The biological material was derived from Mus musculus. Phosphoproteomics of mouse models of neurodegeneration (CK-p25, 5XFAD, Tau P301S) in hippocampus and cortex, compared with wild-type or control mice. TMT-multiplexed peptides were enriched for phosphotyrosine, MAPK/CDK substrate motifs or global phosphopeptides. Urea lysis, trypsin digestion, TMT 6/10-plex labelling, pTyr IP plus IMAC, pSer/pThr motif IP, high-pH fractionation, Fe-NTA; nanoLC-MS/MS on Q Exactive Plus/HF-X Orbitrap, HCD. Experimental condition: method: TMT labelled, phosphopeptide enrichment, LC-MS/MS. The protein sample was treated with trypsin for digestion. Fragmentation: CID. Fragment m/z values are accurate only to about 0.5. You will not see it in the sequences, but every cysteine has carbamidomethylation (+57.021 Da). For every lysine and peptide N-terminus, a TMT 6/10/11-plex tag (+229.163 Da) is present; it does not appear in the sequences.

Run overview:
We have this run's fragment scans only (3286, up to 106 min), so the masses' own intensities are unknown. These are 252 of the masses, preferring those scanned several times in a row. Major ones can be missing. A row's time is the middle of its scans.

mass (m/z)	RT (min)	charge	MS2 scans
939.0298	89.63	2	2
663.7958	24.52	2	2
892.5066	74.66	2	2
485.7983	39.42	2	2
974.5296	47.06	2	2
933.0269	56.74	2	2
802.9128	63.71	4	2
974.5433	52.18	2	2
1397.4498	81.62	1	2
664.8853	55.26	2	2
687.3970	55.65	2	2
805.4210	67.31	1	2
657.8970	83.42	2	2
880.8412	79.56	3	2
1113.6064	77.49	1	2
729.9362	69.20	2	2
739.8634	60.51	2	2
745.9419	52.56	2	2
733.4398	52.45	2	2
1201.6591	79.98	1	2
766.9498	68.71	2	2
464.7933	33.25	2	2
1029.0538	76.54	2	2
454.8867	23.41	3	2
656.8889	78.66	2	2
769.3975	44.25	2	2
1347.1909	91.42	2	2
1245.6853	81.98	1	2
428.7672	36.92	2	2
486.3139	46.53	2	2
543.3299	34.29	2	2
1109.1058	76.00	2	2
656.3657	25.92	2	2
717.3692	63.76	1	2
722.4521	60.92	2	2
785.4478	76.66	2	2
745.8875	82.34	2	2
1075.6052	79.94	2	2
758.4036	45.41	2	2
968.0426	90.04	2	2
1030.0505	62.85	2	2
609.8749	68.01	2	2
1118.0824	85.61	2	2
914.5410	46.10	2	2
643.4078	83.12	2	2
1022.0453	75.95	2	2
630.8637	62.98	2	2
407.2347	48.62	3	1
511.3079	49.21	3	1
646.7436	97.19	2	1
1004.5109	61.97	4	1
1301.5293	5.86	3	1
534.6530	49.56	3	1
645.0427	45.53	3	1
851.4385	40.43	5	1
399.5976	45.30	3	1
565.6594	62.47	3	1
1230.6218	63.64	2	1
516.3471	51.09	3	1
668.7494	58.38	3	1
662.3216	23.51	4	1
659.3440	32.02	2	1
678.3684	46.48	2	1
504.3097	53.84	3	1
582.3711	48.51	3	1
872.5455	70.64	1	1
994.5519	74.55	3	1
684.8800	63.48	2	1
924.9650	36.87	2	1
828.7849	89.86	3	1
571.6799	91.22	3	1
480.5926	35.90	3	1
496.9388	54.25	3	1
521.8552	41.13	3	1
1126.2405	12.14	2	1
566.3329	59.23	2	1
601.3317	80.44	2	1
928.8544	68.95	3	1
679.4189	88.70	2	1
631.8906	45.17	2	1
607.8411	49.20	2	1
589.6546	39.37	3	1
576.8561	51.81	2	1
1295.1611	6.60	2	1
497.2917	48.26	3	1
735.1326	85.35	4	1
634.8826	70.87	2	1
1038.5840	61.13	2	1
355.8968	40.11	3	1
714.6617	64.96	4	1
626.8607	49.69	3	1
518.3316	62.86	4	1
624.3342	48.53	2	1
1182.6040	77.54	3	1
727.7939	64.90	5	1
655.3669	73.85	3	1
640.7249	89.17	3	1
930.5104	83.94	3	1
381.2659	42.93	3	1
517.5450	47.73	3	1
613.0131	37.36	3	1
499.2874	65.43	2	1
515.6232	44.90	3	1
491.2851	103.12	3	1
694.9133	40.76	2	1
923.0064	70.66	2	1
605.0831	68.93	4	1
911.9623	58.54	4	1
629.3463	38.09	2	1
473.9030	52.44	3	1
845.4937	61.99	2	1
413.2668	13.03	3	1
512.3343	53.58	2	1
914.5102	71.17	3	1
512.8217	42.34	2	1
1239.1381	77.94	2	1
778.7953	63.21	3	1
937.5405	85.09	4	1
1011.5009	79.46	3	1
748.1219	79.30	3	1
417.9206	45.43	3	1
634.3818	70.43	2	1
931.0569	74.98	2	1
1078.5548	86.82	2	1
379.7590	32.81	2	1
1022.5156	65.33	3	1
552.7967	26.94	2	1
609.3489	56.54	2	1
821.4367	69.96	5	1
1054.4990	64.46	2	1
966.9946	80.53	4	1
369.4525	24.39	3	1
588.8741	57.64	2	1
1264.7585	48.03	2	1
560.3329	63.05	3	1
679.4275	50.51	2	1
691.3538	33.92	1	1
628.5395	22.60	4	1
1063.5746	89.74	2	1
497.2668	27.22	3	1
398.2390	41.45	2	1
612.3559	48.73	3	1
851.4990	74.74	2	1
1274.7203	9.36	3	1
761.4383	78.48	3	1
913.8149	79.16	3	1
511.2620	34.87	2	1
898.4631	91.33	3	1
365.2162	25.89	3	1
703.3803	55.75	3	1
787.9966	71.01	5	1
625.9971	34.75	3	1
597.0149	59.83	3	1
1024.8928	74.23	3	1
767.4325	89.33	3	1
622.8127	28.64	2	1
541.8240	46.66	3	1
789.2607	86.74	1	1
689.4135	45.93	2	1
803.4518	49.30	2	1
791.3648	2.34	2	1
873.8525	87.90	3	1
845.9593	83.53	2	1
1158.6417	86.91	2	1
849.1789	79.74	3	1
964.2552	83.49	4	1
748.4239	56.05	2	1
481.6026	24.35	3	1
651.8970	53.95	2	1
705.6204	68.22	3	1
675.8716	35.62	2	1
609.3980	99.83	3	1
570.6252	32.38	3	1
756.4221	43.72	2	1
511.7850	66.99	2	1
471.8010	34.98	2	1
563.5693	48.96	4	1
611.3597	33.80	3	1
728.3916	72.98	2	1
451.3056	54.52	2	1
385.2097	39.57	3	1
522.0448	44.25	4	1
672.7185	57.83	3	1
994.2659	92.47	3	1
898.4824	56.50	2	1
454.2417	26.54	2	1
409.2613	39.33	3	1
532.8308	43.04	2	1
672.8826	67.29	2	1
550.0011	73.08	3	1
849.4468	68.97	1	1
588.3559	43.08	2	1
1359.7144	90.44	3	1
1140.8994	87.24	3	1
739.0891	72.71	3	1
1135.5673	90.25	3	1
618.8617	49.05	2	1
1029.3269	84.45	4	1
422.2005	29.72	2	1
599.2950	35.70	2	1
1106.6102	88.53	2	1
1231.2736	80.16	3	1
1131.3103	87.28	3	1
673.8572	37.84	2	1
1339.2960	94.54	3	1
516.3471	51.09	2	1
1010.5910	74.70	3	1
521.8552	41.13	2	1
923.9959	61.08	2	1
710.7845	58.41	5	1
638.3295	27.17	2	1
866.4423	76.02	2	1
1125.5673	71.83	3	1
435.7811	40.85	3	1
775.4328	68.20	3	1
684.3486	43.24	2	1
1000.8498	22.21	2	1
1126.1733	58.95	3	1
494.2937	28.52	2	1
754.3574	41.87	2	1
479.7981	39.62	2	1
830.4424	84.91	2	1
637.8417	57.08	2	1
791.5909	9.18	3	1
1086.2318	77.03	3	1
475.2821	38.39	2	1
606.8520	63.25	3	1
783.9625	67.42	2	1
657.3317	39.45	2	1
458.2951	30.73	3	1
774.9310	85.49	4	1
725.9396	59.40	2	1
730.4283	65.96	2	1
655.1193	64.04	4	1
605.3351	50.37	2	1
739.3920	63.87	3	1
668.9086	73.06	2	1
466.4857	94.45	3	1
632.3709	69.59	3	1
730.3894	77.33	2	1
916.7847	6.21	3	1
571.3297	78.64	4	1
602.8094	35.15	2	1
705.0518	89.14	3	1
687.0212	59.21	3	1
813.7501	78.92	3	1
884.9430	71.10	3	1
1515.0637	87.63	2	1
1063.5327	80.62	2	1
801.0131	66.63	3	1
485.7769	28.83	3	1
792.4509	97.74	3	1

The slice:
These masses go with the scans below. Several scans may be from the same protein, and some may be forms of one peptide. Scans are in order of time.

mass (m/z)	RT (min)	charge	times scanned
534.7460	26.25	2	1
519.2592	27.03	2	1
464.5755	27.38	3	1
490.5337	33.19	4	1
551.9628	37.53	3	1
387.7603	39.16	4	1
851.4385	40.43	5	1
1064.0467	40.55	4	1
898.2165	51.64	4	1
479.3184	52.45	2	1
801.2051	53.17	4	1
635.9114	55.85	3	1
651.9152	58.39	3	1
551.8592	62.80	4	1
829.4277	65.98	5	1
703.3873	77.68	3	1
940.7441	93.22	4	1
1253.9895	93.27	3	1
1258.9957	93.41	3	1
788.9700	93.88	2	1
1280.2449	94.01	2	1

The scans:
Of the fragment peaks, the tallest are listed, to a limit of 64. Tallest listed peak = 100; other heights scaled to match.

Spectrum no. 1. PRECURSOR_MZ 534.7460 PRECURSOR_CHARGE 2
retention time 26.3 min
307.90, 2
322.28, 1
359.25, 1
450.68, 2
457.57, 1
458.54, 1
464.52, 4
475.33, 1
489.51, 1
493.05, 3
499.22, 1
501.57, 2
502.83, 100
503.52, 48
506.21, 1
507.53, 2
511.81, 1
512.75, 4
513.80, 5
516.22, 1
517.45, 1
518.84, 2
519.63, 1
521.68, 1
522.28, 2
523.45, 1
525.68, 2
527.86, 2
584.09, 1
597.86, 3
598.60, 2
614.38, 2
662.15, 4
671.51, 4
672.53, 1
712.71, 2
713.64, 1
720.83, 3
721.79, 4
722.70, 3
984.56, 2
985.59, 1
Peptide call: unknown

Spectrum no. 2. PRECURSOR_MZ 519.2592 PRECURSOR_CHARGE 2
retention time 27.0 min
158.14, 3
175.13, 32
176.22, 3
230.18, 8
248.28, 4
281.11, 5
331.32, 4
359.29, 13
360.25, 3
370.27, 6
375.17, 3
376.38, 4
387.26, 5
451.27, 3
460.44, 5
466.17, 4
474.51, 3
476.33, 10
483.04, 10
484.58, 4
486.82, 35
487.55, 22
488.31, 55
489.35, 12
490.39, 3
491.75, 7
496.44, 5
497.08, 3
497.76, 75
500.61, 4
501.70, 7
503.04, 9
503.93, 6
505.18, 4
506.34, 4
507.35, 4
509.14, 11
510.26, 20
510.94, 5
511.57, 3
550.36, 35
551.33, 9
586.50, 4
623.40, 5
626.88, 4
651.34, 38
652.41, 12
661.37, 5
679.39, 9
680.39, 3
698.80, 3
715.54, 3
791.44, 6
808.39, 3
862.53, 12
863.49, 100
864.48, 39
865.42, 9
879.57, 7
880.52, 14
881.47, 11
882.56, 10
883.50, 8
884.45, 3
Peptide call: none found

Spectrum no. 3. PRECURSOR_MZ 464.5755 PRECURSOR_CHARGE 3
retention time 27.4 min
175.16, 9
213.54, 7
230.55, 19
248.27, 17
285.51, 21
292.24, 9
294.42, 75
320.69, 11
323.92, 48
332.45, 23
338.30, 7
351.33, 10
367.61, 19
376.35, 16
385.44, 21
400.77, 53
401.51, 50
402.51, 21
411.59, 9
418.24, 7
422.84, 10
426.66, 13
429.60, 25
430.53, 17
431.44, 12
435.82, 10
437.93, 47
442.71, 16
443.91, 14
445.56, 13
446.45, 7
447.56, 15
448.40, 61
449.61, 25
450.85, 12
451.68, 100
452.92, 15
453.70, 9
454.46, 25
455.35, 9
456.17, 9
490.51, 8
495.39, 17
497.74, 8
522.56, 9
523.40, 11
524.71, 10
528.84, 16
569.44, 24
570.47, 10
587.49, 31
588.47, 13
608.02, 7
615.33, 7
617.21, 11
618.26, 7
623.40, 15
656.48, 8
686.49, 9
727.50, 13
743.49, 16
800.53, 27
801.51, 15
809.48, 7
Peptide call: SHEGETAYIR, about even
Peaks accounted for: 385.44: b5++; 623.40: y5; 320.69: b4++; 435.82: b6++; 292.24: b3++; 175.16: y1; 809.48: y7

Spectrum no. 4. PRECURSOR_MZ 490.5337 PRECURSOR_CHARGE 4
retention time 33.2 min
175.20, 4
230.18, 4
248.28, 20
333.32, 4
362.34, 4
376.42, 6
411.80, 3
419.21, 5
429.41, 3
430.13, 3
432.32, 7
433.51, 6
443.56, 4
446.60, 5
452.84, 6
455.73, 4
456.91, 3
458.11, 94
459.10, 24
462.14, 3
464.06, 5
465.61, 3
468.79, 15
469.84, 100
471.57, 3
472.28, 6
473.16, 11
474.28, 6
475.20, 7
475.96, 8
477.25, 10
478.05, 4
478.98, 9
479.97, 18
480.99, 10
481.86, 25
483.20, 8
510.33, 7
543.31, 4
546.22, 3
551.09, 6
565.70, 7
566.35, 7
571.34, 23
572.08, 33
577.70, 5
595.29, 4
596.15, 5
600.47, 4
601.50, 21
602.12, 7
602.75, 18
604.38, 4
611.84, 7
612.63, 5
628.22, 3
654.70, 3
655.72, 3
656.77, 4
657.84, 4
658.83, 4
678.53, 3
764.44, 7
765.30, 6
Peptide call: unknown

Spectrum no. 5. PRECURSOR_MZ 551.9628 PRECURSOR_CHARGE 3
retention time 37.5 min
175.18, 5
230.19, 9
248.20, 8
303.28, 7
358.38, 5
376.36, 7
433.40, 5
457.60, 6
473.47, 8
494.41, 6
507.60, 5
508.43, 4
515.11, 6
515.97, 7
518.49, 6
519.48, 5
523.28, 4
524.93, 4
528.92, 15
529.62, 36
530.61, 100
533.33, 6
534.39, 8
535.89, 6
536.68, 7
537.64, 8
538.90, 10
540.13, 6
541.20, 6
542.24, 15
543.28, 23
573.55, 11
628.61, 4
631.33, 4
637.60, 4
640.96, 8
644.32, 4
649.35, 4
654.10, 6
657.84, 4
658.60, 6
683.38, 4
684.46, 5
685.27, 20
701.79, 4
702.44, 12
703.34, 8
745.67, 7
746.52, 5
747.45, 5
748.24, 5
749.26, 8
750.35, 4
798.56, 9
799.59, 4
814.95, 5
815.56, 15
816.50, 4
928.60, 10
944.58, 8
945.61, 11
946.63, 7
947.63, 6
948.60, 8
Peptide call: no peptide assigned

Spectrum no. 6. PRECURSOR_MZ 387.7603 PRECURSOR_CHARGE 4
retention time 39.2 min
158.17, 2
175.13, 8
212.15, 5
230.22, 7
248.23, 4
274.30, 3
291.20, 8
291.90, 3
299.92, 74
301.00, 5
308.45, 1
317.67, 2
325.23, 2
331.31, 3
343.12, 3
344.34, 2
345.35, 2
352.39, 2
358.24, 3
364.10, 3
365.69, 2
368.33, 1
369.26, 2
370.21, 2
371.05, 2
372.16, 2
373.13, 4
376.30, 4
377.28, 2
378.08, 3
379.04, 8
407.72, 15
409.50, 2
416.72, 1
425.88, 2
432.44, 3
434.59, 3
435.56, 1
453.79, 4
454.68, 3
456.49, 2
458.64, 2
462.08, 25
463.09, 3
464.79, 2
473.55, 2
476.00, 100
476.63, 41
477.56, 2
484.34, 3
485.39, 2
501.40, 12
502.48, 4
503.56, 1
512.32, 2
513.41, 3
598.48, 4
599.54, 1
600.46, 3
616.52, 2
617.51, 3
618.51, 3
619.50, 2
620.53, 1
Peptide call: LLKHPNIVR, almost certain
Peaks accounted for: 476.00: b4++; 299.92: y5++; 407.72: b3++; 501.40: y4; 175.13: y1; 502.48: y4 13C; 598.48: y5; 274.30: y2; 599.54: y5 13C

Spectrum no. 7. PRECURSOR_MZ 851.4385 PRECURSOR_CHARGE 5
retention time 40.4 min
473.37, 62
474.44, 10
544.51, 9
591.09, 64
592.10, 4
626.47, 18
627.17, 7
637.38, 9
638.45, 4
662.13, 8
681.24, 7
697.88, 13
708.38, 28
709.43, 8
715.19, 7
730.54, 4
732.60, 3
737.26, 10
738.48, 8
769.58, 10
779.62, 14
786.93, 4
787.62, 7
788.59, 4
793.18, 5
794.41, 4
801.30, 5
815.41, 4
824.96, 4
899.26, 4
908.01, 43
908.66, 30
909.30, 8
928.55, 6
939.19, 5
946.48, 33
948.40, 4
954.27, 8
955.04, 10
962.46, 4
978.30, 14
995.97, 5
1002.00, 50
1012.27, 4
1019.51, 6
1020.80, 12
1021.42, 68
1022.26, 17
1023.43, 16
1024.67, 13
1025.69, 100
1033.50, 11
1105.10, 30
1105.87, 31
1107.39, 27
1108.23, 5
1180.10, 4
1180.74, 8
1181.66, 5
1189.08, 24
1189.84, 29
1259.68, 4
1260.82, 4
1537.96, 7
Peptide call: AEPEKSEGAAEEQPEPAPAPEQEAAAPGPAAGGEAPK, highly likely
Peaks accounted for: 1021.42: b15++; 591.09: y11++; 473.37: y2; 908.01: b13++; 1105.10: b17++; 1107.39: y22++; 1189.08: b19++; 626.47: y12++; 779.62: b11++; 697.88: y14++; 474.44: y2 13C; 544.51: y3; 1180.74: y11; 787.62: y6; 939.19: y18++; 1181.66: y11 13C; 1180.10: b19-H2O++; 788.59: y6 13C; 730.54: y5

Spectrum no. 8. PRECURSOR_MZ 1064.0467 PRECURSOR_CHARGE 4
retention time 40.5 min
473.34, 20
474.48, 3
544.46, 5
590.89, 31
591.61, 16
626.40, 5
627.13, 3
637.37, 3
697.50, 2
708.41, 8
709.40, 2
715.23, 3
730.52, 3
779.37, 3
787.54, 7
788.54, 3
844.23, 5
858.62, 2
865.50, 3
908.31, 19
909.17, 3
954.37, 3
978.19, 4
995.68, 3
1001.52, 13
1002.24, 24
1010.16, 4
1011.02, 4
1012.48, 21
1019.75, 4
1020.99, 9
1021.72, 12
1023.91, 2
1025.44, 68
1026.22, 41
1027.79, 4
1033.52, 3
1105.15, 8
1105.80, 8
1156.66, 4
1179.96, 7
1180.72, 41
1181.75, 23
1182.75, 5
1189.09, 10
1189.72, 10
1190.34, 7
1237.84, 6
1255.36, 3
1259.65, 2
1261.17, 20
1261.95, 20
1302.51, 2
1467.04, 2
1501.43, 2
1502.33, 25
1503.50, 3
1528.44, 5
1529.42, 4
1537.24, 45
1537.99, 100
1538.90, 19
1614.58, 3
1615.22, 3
The same neutral mass as scan 7, in a different charge state and at about the same time. Recurring here: that scan's y2, y3, y5, y6, y11, y11++, y12++ and y14++.
Peptide call: AEPEKSEGAAEEQPEPAPAPEQEAAAPGPAAGGEAPK, almost certain
Peaks accounted for: 1537.24: b26++; 1180.72: y11; 590.89: y11++; 1181.75: y11 13C; 473.34: y2; 908.31: b13++; 1189.09: b19++; 1020.99: b15++; 1105.15: b17++; 787.54: y6; 1237.84: b20++; 544.46: y3; 626.40: y12++; 995.68: b5-H2O; 1614.58: b28++; 788.54: y6 13C; 474.48: y2 13C; 730.52: y5; 858.62: y7; 697.50: y14++

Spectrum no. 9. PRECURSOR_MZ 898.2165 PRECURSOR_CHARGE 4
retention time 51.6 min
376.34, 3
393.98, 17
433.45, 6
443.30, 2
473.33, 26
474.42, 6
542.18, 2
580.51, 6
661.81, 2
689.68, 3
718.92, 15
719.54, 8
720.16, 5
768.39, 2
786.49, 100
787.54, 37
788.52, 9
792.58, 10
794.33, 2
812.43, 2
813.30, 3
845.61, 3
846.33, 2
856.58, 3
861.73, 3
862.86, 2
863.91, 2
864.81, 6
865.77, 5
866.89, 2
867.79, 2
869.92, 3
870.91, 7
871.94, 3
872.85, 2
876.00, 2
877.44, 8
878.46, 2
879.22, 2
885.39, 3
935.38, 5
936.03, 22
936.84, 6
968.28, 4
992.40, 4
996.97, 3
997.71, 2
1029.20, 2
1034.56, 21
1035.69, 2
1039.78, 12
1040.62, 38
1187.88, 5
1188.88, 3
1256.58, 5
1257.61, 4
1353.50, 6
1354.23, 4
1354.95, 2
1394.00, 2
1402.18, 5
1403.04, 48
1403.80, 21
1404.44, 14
Peptide call: YKDSAQKDDMIFEDCGNVPSEPK, almost certain
Peaks accounted for: 786.49: y5; 1403.04: b18++; 787.54: y5 13C; 473.33: y2; 393.98: y5++; 1039.78: b21+++ or y8-NH3; 474.42: y2 13C; 433.45: b3++; 1187.88: b14++; 885.39: y6; 376.34: y1; 768.39: y5-H2O; 812.43: b8++

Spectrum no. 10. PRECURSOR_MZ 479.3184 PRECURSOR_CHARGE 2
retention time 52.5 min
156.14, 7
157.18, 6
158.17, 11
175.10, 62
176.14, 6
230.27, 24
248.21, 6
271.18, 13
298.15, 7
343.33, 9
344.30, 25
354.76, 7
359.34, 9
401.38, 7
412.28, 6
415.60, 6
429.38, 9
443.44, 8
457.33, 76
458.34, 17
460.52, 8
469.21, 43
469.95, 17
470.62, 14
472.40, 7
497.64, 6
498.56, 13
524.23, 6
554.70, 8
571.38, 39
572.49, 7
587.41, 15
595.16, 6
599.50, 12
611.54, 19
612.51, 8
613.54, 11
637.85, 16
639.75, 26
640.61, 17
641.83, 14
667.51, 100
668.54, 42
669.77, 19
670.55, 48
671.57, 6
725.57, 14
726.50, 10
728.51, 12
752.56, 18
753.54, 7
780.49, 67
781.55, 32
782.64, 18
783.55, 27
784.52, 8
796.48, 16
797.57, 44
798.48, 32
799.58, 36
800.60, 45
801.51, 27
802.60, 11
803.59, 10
Peptide call: unknown

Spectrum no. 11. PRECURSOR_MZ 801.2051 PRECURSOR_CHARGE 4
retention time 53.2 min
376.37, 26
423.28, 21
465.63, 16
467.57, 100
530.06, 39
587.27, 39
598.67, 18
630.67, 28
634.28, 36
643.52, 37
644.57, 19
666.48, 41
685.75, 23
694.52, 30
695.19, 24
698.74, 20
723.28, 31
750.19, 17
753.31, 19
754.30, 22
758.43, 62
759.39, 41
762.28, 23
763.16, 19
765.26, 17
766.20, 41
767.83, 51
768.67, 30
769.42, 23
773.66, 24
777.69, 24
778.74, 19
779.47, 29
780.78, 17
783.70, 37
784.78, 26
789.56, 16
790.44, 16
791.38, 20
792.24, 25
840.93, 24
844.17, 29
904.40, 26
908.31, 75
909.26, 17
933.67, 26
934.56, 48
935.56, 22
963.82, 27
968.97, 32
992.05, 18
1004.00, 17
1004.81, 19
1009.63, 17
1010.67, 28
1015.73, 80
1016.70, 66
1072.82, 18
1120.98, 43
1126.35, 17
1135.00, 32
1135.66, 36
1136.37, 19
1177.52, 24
Peptide call: KQTIENSQGAYQEAFDISKK, almost certain
Peaks accounted for: 467.57: y4++; 1015.73: y14++; 908.31: y12++; 758.43: b10++ or y16+++; 530.06: b5++; 1135.00: b16++; 968.97: b13++; 723.28: b9++; 694.52: b8++; 844.17: y10++; 630.67: b7++; 904.40: b12++; 933.67: y4; 376.37: y1; 598.67: y6++; 1072.82: y15++; 1004.00: b14++; 465.63: b4++

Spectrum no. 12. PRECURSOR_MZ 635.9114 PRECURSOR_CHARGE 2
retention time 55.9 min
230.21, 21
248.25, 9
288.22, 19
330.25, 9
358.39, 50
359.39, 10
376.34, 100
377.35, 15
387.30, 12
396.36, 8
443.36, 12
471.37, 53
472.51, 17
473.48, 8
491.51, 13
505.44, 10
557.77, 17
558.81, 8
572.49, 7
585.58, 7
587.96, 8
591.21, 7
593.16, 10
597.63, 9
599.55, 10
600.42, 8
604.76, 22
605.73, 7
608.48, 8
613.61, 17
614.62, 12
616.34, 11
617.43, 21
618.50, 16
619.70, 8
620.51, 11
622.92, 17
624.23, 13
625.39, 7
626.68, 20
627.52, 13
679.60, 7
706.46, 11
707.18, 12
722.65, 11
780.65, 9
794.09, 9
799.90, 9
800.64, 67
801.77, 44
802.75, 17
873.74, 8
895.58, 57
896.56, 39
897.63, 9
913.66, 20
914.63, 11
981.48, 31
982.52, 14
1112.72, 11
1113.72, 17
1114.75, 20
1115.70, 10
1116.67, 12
Peptide call: QLPVLDK, about even
Peaks accounted for: 376.34: y1; 800.64: y5; 895.58: b6; 471.37: b2; 358.39: b1 or y1-H2O; 801.77: y5 13C; 896.56: b6 13C; 913.66: y6; 472.51: b2 13C; 377.35: y1 13C; 491.51: y2; 443.36: a2; 914.63: y6 13C; 780.65: b5; 330.25: a1

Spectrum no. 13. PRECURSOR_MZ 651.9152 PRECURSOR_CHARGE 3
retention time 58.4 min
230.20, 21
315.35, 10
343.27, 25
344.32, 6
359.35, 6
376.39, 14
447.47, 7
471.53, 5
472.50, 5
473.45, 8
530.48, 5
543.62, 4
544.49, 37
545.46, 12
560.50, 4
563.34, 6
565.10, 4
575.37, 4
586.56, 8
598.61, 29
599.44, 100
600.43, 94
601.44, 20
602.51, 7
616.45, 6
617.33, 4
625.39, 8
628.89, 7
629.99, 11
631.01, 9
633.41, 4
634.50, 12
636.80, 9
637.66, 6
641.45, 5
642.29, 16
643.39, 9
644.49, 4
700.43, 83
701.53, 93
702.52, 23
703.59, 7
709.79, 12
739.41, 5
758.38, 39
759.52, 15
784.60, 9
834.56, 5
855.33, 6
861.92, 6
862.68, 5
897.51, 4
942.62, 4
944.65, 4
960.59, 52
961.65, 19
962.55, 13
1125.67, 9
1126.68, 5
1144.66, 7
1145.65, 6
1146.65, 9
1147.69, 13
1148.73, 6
Peptide call: unidentified

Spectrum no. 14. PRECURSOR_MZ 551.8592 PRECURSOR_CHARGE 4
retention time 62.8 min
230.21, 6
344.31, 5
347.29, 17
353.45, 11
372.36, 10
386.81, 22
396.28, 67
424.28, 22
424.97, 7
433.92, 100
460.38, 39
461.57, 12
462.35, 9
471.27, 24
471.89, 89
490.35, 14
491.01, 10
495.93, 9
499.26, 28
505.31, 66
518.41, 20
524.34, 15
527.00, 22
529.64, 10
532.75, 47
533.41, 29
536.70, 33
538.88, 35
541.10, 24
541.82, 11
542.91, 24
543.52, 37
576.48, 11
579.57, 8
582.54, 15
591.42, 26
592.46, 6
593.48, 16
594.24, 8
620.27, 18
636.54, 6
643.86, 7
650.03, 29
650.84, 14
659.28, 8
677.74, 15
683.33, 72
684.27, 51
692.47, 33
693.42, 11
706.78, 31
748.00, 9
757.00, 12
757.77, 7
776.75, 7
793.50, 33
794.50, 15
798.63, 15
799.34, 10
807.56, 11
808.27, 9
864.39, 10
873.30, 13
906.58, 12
Peptide call: KLKGAILTTMLATR, almost certain
Peaks accounted for: 505.31: b8+++; 460.38: y4; 538.88: b9+++; 793.50: y7; 692.47: y6; 706.78: b7++; 650.03: b6++; 591.42: y5; 347.29: y3; 593.48: b5++; 794.50: y7 13C; 873.30: b10++; 906.58: y8; 461.57: y4 13C; 757.00: b8++; 807.56: b9++; 693.42: y6 13C; 529.64: b3++; 643.86: b12+++; 592.46: y5 13C

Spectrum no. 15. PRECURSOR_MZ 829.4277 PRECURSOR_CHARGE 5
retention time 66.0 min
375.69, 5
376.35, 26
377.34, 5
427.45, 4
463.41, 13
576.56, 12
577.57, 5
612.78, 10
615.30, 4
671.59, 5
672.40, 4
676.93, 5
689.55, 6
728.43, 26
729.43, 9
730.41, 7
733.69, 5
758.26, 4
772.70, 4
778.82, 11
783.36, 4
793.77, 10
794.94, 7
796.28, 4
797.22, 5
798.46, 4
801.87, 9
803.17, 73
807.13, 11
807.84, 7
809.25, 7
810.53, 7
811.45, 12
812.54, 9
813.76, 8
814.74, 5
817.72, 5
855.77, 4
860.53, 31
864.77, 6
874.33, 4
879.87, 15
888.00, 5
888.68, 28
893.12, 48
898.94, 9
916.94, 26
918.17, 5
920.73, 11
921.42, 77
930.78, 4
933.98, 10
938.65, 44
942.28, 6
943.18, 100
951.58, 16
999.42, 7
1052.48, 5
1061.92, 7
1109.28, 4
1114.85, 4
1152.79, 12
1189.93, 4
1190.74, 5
Peptide call: no confident match

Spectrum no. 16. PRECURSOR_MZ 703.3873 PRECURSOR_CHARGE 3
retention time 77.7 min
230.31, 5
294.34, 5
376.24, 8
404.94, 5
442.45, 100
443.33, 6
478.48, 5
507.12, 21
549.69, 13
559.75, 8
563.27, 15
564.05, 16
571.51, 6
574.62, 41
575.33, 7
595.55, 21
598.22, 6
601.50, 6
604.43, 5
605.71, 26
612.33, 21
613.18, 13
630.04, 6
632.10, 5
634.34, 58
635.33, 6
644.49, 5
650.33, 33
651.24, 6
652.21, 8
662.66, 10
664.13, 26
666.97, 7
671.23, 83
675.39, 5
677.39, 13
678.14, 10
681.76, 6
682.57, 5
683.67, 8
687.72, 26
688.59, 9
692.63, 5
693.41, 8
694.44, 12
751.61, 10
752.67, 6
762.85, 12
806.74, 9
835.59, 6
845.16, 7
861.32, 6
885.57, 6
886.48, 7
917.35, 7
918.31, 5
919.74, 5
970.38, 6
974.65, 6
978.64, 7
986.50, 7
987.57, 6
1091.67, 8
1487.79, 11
Peptide call: not identified

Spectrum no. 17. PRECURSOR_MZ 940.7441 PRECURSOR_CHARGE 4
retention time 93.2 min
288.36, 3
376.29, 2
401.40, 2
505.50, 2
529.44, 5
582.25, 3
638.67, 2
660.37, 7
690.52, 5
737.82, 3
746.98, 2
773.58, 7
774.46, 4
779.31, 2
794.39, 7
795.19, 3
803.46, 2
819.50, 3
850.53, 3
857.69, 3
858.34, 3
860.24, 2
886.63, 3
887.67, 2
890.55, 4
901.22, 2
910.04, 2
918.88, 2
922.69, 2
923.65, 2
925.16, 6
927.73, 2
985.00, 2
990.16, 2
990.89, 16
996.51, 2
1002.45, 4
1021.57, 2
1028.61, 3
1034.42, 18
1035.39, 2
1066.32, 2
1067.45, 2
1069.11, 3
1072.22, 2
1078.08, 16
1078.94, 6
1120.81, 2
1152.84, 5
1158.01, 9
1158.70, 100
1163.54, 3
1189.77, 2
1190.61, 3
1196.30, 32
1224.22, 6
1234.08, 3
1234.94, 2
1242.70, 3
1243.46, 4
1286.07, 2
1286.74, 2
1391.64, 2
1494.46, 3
Peptide call: TAFDDAIAELDTLNEDSYKDSTLIMQLLR, almost certain
Peaks accounted for: 1158.70: b27+++; 1196.30: b28+++; 1034.42: b8; 1078.08: y16++; 660.37: y5; 773.58: y6; 925.16: b15++; 529.44: y4; 774.46: y6 13C; 1242.70: y19++; 288.36: y2; 886.63: y7; 850.53: b6; 1494.46: b23++; 1163.54: b9; 887.67: y7 13C; 1189.77: y10; 1035.39: b8 13C

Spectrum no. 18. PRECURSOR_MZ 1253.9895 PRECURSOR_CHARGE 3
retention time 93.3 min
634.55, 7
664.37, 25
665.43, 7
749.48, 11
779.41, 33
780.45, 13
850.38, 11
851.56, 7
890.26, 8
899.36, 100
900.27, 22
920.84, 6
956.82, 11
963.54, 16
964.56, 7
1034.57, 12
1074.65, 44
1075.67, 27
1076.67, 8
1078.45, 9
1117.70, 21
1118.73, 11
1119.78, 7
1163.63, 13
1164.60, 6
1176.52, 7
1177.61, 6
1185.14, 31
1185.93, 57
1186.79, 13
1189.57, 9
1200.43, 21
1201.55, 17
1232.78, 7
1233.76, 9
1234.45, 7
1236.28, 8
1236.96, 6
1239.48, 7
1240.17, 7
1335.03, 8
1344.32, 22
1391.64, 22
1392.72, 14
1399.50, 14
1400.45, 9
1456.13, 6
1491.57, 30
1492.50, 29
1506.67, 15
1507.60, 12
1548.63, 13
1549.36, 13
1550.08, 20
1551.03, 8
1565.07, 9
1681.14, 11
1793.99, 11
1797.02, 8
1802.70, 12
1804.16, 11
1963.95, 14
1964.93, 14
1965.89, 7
Same neutral mass as scan 17, at another charge and at about the same time. Recurring here: scan 17's b6, b8, b9, y10 and y16++.
Peptide call: TAFDDAIAELDTLNEDSYKDSTLIMQLLR, almost certain
Peaks accounted for: 899.36: y13++; 1074.65: y9; 779.41: b5; 1185.14: y18++; 1491.57: y24++; 1075.67: y9 13C; 664.37: b4; 1391.64: b11; 963.54: b7; 1392.72: b11 13C; 1963.95: b16; 1399.50: y22++; 1964.93: b16 13C; 780.45: b5 13C; 1163.63: b9; 1548.63: y25++; 1034.57: b8; 956.82: y14++; 850.38: b6; 1189.57: y10; 1078.45: y16++; 1233.76: y19-H2O++; 1797.02: y13; 964.56: b7 13C; 665.43: b4 13C; 1164.60: b9 13C; 1456.13: y23++

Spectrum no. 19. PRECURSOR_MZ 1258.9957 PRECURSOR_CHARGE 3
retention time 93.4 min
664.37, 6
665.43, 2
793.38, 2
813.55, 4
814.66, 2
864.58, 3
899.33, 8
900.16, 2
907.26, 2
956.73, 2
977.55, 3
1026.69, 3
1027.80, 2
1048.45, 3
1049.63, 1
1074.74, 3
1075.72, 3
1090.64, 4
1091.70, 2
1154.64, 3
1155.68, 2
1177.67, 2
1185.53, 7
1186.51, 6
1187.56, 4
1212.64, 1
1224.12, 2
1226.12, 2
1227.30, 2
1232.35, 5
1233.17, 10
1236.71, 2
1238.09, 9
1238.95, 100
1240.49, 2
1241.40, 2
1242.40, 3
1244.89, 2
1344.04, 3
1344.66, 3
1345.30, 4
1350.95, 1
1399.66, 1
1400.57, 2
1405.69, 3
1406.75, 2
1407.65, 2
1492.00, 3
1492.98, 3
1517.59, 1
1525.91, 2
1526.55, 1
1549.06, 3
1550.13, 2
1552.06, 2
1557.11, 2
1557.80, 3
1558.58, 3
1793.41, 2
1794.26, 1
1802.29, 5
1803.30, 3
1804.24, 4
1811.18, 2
Peptide call: TAFDEAIAELDTLNEDSYKDSTLIMQLLR isolated at M+1, highly likely
Peaks accounted for: 899.33: y13++; 1185.53: y18++; 664.37: b4; 1405.69: b11; 1074.74: y9; 864.58: b6; 977.55: b7; 1557.80: b24++; 1048.45: b8; 1177.67: b9; 1406.75: b11 13C; 665.43: b4 13C; 1049.63: b8 13C

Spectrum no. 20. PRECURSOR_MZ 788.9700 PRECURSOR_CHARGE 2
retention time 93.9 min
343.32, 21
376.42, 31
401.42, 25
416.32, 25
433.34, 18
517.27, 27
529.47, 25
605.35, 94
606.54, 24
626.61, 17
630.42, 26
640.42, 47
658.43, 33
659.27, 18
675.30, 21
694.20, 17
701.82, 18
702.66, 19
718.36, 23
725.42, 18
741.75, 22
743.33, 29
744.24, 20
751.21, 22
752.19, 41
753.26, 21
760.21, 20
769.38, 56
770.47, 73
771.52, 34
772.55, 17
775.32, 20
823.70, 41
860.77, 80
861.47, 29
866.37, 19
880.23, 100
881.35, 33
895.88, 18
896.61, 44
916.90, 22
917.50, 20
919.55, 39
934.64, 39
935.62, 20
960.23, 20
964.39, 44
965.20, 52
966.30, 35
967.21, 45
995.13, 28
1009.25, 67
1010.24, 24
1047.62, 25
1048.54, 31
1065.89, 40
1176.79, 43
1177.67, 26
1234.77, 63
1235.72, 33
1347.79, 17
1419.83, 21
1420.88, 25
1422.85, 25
Peptide call: LWEYLLELLR, almost certain
Peaks accounted for: 1234.77: y9; 640.42: b3-H2O; 1176.79: b7; 934.64: b5; 919.55: y7; 658.43: b3; 1235.72: y9 13C; 1048.54: y8; 630.42: a3; 1177.67: b7 13C; 529.47: b2; 1047.62: b6; 401.42: y3; 343.32: b1; 935.62: b5 13C; 659.27: b3 13C

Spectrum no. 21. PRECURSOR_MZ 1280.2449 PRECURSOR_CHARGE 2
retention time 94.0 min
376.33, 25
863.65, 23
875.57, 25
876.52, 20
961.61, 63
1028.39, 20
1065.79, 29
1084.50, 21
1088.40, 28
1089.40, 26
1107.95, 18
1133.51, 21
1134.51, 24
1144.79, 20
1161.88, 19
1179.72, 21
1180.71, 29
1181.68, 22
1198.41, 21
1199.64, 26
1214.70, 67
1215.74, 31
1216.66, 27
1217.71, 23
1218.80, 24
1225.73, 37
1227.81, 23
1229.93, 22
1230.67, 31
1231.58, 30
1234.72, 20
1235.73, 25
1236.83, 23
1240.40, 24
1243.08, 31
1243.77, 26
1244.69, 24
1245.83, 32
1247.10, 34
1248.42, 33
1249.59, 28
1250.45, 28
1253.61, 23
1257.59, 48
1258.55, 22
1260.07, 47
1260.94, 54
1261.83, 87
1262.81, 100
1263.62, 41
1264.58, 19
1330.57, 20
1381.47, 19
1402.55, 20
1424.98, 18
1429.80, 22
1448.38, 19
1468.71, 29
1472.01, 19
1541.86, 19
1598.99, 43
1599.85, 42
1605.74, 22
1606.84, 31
Peptide call: YQVLLDGLVLQGLYQLLEPR, highly likely
Peaks accounted for: 961.61: b6; 1598.99: y14; 1599.85: y14 13C; 1230.67: b9; 1231.58: b9 13C; 1088.40: y9; 1199.64: y10-NH3; 1472.01: b11; 1541.86: y13

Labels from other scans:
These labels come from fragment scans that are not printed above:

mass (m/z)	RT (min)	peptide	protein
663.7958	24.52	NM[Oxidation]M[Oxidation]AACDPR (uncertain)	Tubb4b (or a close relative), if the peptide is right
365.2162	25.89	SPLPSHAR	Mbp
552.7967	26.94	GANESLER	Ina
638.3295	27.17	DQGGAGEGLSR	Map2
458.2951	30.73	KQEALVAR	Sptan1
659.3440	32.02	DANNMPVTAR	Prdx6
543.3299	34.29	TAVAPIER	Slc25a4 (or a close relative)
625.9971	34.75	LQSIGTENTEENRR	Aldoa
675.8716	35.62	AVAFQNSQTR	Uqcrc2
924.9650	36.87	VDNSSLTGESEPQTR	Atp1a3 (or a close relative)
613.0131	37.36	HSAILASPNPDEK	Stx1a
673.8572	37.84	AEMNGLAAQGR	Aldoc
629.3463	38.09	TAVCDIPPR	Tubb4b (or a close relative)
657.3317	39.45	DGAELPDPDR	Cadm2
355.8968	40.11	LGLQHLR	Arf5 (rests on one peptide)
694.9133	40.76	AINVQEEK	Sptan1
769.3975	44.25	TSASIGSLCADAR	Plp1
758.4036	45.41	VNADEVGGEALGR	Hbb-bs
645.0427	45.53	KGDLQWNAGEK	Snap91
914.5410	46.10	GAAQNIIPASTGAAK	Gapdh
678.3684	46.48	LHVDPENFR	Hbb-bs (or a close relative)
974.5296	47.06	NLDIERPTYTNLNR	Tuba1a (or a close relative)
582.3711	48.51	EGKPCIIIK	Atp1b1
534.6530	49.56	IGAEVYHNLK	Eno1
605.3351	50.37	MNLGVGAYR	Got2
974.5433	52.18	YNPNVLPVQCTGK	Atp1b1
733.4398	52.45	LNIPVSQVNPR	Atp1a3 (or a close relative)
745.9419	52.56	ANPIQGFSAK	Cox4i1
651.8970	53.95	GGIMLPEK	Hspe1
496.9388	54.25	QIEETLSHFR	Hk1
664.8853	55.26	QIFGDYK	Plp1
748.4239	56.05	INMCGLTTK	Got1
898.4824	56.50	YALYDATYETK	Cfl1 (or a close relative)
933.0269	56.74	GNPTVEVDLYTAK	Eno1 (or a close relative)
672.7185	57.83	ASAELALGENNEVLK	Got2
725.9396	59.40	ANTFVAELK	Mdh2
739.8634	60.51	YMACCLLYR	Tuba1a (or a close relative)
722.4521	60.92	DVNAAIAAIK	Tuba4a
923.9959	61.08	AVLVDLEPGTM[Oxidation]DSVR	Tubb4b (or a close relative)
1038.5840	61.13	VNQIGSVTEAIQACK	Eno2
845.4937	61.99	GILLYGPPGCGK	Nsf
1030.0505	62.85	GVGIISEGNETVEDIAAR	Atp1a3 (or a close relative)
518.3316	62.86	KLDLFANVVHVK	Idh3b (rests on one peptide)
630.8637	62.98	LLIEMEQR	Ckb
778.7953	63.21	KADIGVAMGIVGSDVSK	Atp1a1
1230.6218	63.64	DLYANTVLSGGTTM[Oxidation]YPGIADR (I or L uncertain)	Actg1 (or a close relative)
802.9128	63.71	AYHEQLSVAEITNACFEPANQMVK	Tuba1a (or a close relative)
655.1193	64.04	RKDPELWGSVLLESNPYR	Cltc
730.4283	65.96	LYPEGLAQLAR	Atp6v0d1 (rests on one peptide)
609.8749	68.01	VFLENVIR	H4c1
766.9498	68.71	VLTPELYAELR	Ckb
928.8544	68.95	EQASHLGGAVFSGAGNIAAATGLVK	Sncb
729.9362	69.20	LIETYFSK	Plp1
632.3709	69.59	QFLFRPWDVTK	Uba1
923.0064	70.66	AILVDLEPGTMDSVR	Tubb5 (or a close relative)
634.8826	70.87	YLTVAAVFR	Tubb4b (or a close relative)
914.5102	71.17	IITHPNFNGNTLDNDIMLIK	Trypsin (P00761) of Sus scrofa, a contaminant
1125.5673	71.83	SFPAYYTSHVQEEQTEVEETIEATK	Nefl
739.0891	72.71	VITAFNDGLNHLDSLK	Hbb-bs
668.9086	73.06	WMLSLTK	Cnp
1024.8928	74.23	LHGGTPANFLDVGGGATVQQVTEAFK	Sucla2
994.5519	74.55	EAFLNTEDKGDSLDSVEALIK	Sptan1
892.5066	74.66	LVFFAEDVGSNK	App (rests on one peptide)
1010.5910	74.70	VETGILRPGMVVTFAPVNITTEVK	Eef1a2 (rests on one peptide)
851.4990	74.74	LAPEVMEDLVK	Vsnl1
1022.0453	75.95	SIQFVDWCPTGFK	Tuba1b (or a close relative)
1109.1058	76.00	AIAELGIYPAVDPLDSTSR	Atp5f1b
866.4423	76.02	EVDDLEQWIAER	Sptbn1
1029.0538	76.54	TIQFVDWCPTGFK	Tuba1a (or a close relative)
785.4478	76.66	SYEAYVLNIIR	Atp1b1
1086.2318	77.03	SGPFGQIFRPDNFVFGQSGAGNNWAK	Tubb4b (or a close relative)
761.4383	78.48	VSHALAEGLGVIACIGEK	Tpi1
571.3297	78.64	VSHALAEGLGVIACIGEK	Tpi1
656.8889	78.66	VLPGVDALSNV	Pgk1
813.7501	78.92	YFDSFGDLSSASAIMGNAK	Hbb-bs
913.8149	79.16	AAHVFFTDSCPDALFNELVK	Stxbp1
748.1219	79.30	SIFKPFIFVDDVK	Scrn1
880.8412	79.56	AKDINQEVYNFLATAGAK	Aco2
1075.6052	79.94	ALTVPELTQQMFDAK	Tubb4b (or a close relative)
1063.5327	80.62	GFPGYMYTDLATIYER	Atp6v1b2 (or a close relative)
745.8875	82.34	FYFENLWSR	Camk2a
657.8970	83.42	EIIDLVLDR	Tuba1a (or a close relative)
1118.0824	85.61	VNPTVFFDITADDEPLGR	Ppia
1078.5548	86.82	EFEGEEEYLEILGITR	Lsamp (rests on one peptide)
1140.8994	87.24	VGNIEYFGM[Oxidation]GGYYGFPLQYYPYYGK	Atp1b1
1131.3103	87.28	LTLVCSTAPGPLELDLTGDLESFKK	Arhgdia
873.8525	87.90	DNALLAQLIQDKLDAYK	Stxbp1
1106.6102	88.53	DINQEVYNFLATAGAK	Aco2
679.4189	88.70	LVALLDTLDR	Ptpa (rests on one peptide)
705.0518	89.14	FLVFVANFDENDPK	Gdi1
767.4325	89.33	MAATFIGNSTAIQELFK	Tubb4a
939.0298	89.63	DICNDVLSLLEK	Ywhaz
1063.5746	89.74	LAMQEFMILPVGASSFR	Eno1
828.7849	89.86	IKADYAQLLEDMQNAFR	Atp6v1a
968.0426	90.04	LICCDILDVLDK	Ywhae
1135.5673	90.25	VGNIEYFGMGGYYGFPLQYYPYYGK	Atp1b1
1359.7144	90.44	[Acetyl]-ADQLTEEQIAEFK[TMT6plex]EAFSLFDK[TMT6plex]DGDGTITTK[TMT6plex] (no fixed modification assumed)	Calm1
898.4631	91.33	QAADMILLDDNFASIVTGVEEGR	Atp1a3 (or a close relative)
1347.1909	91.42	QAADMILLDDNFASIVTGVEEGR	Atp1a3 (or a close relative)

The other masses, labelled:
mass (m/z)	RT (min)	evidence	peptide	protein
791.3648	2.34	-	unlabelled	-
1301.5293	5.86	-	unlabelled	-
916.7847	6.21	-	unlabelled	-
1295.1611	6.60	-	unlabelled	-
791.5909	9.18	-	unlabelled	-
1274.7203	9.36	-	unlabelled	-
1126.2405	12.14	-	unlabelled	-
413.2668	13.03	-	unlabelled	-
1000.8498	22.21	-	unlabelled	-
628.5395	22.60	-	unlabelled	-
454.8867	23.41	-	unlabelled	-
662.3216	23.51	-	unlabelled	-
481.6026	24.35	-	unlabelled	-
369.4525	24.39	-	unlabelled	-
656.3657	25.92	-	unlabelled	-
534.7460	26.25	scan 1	unlabelled	-
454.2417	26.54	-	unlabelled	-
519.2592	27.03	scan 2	unlabelled	-
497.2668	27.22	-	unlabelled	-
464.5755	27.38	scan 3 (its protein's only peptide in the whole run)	SHEGETAYIR (uncertain)	Srsf1, if the peptide is right (rests on one peptide)
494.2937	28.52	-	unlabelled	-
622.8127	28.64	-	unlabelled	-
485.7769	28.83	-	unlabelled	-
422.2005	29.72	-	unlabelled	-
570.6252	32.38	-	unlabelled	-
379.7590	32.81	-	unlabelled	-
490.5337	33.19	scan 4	unlabelled	-
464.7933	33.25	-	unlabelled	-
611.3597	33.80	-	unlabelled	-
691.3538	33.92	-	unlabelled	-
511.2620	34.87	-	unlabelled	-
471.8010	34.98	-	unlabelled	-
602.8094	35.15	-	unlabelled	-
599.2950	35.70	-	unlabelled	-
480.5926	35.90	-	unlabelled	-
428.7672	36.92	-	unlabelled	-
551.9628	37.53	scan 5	unlabelled	-
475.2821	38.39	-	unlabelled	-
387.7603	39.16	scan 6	LLKHPNIVR	Camk2a (or a close relative)
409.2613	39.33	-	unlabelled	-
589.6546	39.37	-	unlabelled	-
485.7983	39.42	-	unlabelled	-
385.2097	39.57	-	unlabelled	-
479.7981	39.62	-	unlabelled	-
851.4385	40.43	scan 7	AEPEKSEGAAEEQPEPAPAPEQEAAAPGPAAGGEAPK	Basp1
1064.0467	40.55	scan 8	AEPEKSEGAAEEQPEPAPAPEQEAAAPGPAAGGEAPK	Basp1
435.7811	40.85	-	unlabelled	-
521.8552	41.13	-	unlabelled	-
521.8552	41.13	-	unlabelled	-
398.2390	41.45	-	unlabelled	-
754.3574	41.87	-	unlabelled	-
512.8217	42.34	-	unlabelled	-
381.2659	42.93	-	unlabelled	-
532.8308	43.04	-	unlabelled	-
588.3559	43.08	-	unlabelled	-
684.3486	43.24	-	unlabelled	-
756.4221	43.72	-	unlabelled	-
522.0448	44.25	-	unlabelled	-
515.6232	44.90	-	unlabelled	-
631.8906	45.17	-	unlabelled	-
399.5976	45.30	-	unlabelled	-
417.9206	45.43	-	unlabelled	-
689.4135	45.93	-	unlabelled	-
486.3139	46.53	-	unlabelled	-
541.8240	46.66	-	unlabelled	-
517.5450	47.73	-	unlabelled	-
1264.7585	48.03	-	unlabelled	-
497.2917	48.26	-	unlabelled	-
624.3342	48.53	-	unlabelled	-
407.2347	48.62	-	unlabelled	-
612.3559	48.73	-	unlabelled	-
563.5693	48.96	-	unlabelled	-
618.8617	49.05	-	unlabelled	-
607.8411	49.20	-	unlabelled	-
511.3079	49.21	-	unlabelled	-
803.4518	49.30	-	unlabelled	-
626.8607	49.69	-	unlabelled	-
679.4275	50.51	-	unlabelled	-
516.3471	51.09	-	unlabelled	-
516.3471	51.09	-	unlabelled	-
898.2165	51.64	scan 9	YKDSAQKDDMIFEDCGNVPSEPK	Atp1b1
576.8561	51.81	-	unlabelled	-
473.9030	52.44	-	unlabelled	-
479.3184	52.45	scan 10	unlabelled	-
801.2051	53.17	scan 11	KQTIENSQGAYQEAFDISKK	Ywhaq
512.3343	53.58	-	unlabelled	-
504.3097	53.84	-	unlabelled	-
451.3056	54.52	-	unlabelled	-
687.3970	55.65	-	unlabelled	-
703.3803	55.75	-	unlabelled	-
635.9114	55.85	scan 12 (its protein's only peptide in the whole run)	QLPVLDK (uncertain)	Map1lc3a (or a close relative), if the peptide is right (rests on one peptide)
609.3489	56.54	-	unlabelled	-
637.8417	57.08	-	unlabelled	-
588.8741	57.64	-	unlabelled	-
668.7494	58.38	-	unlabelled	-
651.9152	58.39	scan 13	unlabelled	-
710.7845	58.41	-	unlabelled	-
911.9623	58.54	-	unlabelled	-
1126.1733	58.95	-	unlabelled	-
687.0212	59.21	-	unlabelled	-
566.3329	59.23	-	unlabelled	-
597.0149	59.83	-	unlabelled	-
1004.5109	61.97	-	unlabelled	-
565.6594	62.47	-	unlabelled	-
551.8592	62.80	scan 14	KLKGAILTTMLATR	Camk2a (or a close relative)
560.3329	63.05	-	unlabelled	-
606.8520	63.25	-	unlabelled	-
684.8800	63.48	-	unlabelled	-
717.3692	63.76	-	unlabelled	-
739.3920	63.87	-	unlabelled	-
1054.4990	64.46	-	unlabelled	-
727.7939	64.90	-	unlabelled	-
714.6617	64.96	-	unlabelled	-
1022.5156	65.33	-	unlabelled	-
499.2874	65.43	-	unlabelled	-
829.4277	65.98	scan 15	unlabelled	-
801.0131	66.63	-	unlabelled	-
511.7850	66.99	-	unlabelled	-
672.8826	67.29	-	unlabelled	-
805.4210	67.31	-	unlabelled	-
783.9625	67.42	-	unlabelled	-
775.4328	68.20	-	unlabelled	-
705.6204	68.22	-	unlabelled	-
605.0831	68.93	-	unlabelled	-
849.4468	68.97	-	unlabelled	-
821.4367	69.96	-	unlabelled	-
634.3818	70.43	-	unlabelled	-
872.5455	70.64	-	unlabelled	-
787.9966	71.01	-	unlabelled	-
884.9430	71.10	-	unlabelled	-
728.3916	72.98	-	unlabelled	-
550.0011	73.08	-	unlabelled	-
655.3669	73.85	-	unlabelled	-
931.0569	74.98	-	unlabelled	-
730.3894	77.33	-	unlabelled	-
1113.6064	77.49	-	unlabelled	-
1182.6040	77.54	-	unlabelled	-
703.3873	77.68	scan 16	unlabelled	-
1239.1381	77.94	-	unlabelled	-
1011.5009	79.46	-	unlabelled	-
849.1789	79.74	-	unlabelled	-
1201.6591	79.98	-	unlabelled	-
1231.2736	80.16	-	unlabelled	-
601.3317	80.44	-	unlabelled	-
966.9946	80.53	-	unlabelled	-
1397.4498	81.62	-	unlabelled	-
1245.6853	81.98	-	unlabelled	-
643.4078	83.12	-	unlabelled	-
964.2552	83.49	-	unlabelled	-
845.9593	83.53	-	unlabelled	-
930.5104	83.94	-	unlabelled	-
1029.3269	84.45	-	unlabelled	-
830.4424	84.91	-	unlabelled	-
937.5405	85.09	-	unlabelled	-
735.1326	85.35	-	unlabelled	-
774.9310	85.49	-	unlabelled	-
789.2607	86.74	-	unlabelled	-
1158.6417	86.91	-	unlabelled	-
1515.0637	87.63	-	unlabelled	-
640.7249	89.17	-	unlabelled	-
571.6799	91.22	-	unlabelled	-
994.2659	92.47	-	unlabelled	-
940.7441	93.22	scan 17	TAFDDAIAELDTLNEDSYKDSTLIMQLLR	Ywhag
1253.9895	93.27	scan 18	TAFDDAIAELDTLNEDSYKDSTLIMQLLR	Ywhag
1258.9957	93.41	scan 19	TAFDEAIAELDTLNEDSYKDSTLIMQLLR isolated at M+1	Ywhaq
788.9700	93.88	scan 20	LWEYLLELLR	Sptbn1
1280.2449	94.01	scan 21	YQVLLDGLVLQGLYQLLEPR	Atp6v1e1
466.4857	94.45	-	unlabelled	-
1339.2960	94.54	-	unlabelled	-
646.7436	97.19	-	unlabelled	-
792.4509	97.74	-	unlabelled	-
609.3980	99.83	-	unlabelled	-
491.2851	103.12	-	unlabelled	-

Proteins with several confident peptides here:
- Scans 6 and 14: 2 peptides of Calcium/calmodulin-dependent protein kinase type II subunit alpha (Camk2a, P11798). These scans cover residues 66-74 and 298-311 of its 478 residues. Each could also come from a close relative.
- Scans 11 and 19: 2 peptides of 14-3-3 protein theta (Ywhaq, P68254). These scans cover residues 139-158 and 194-222 of its 245 residues.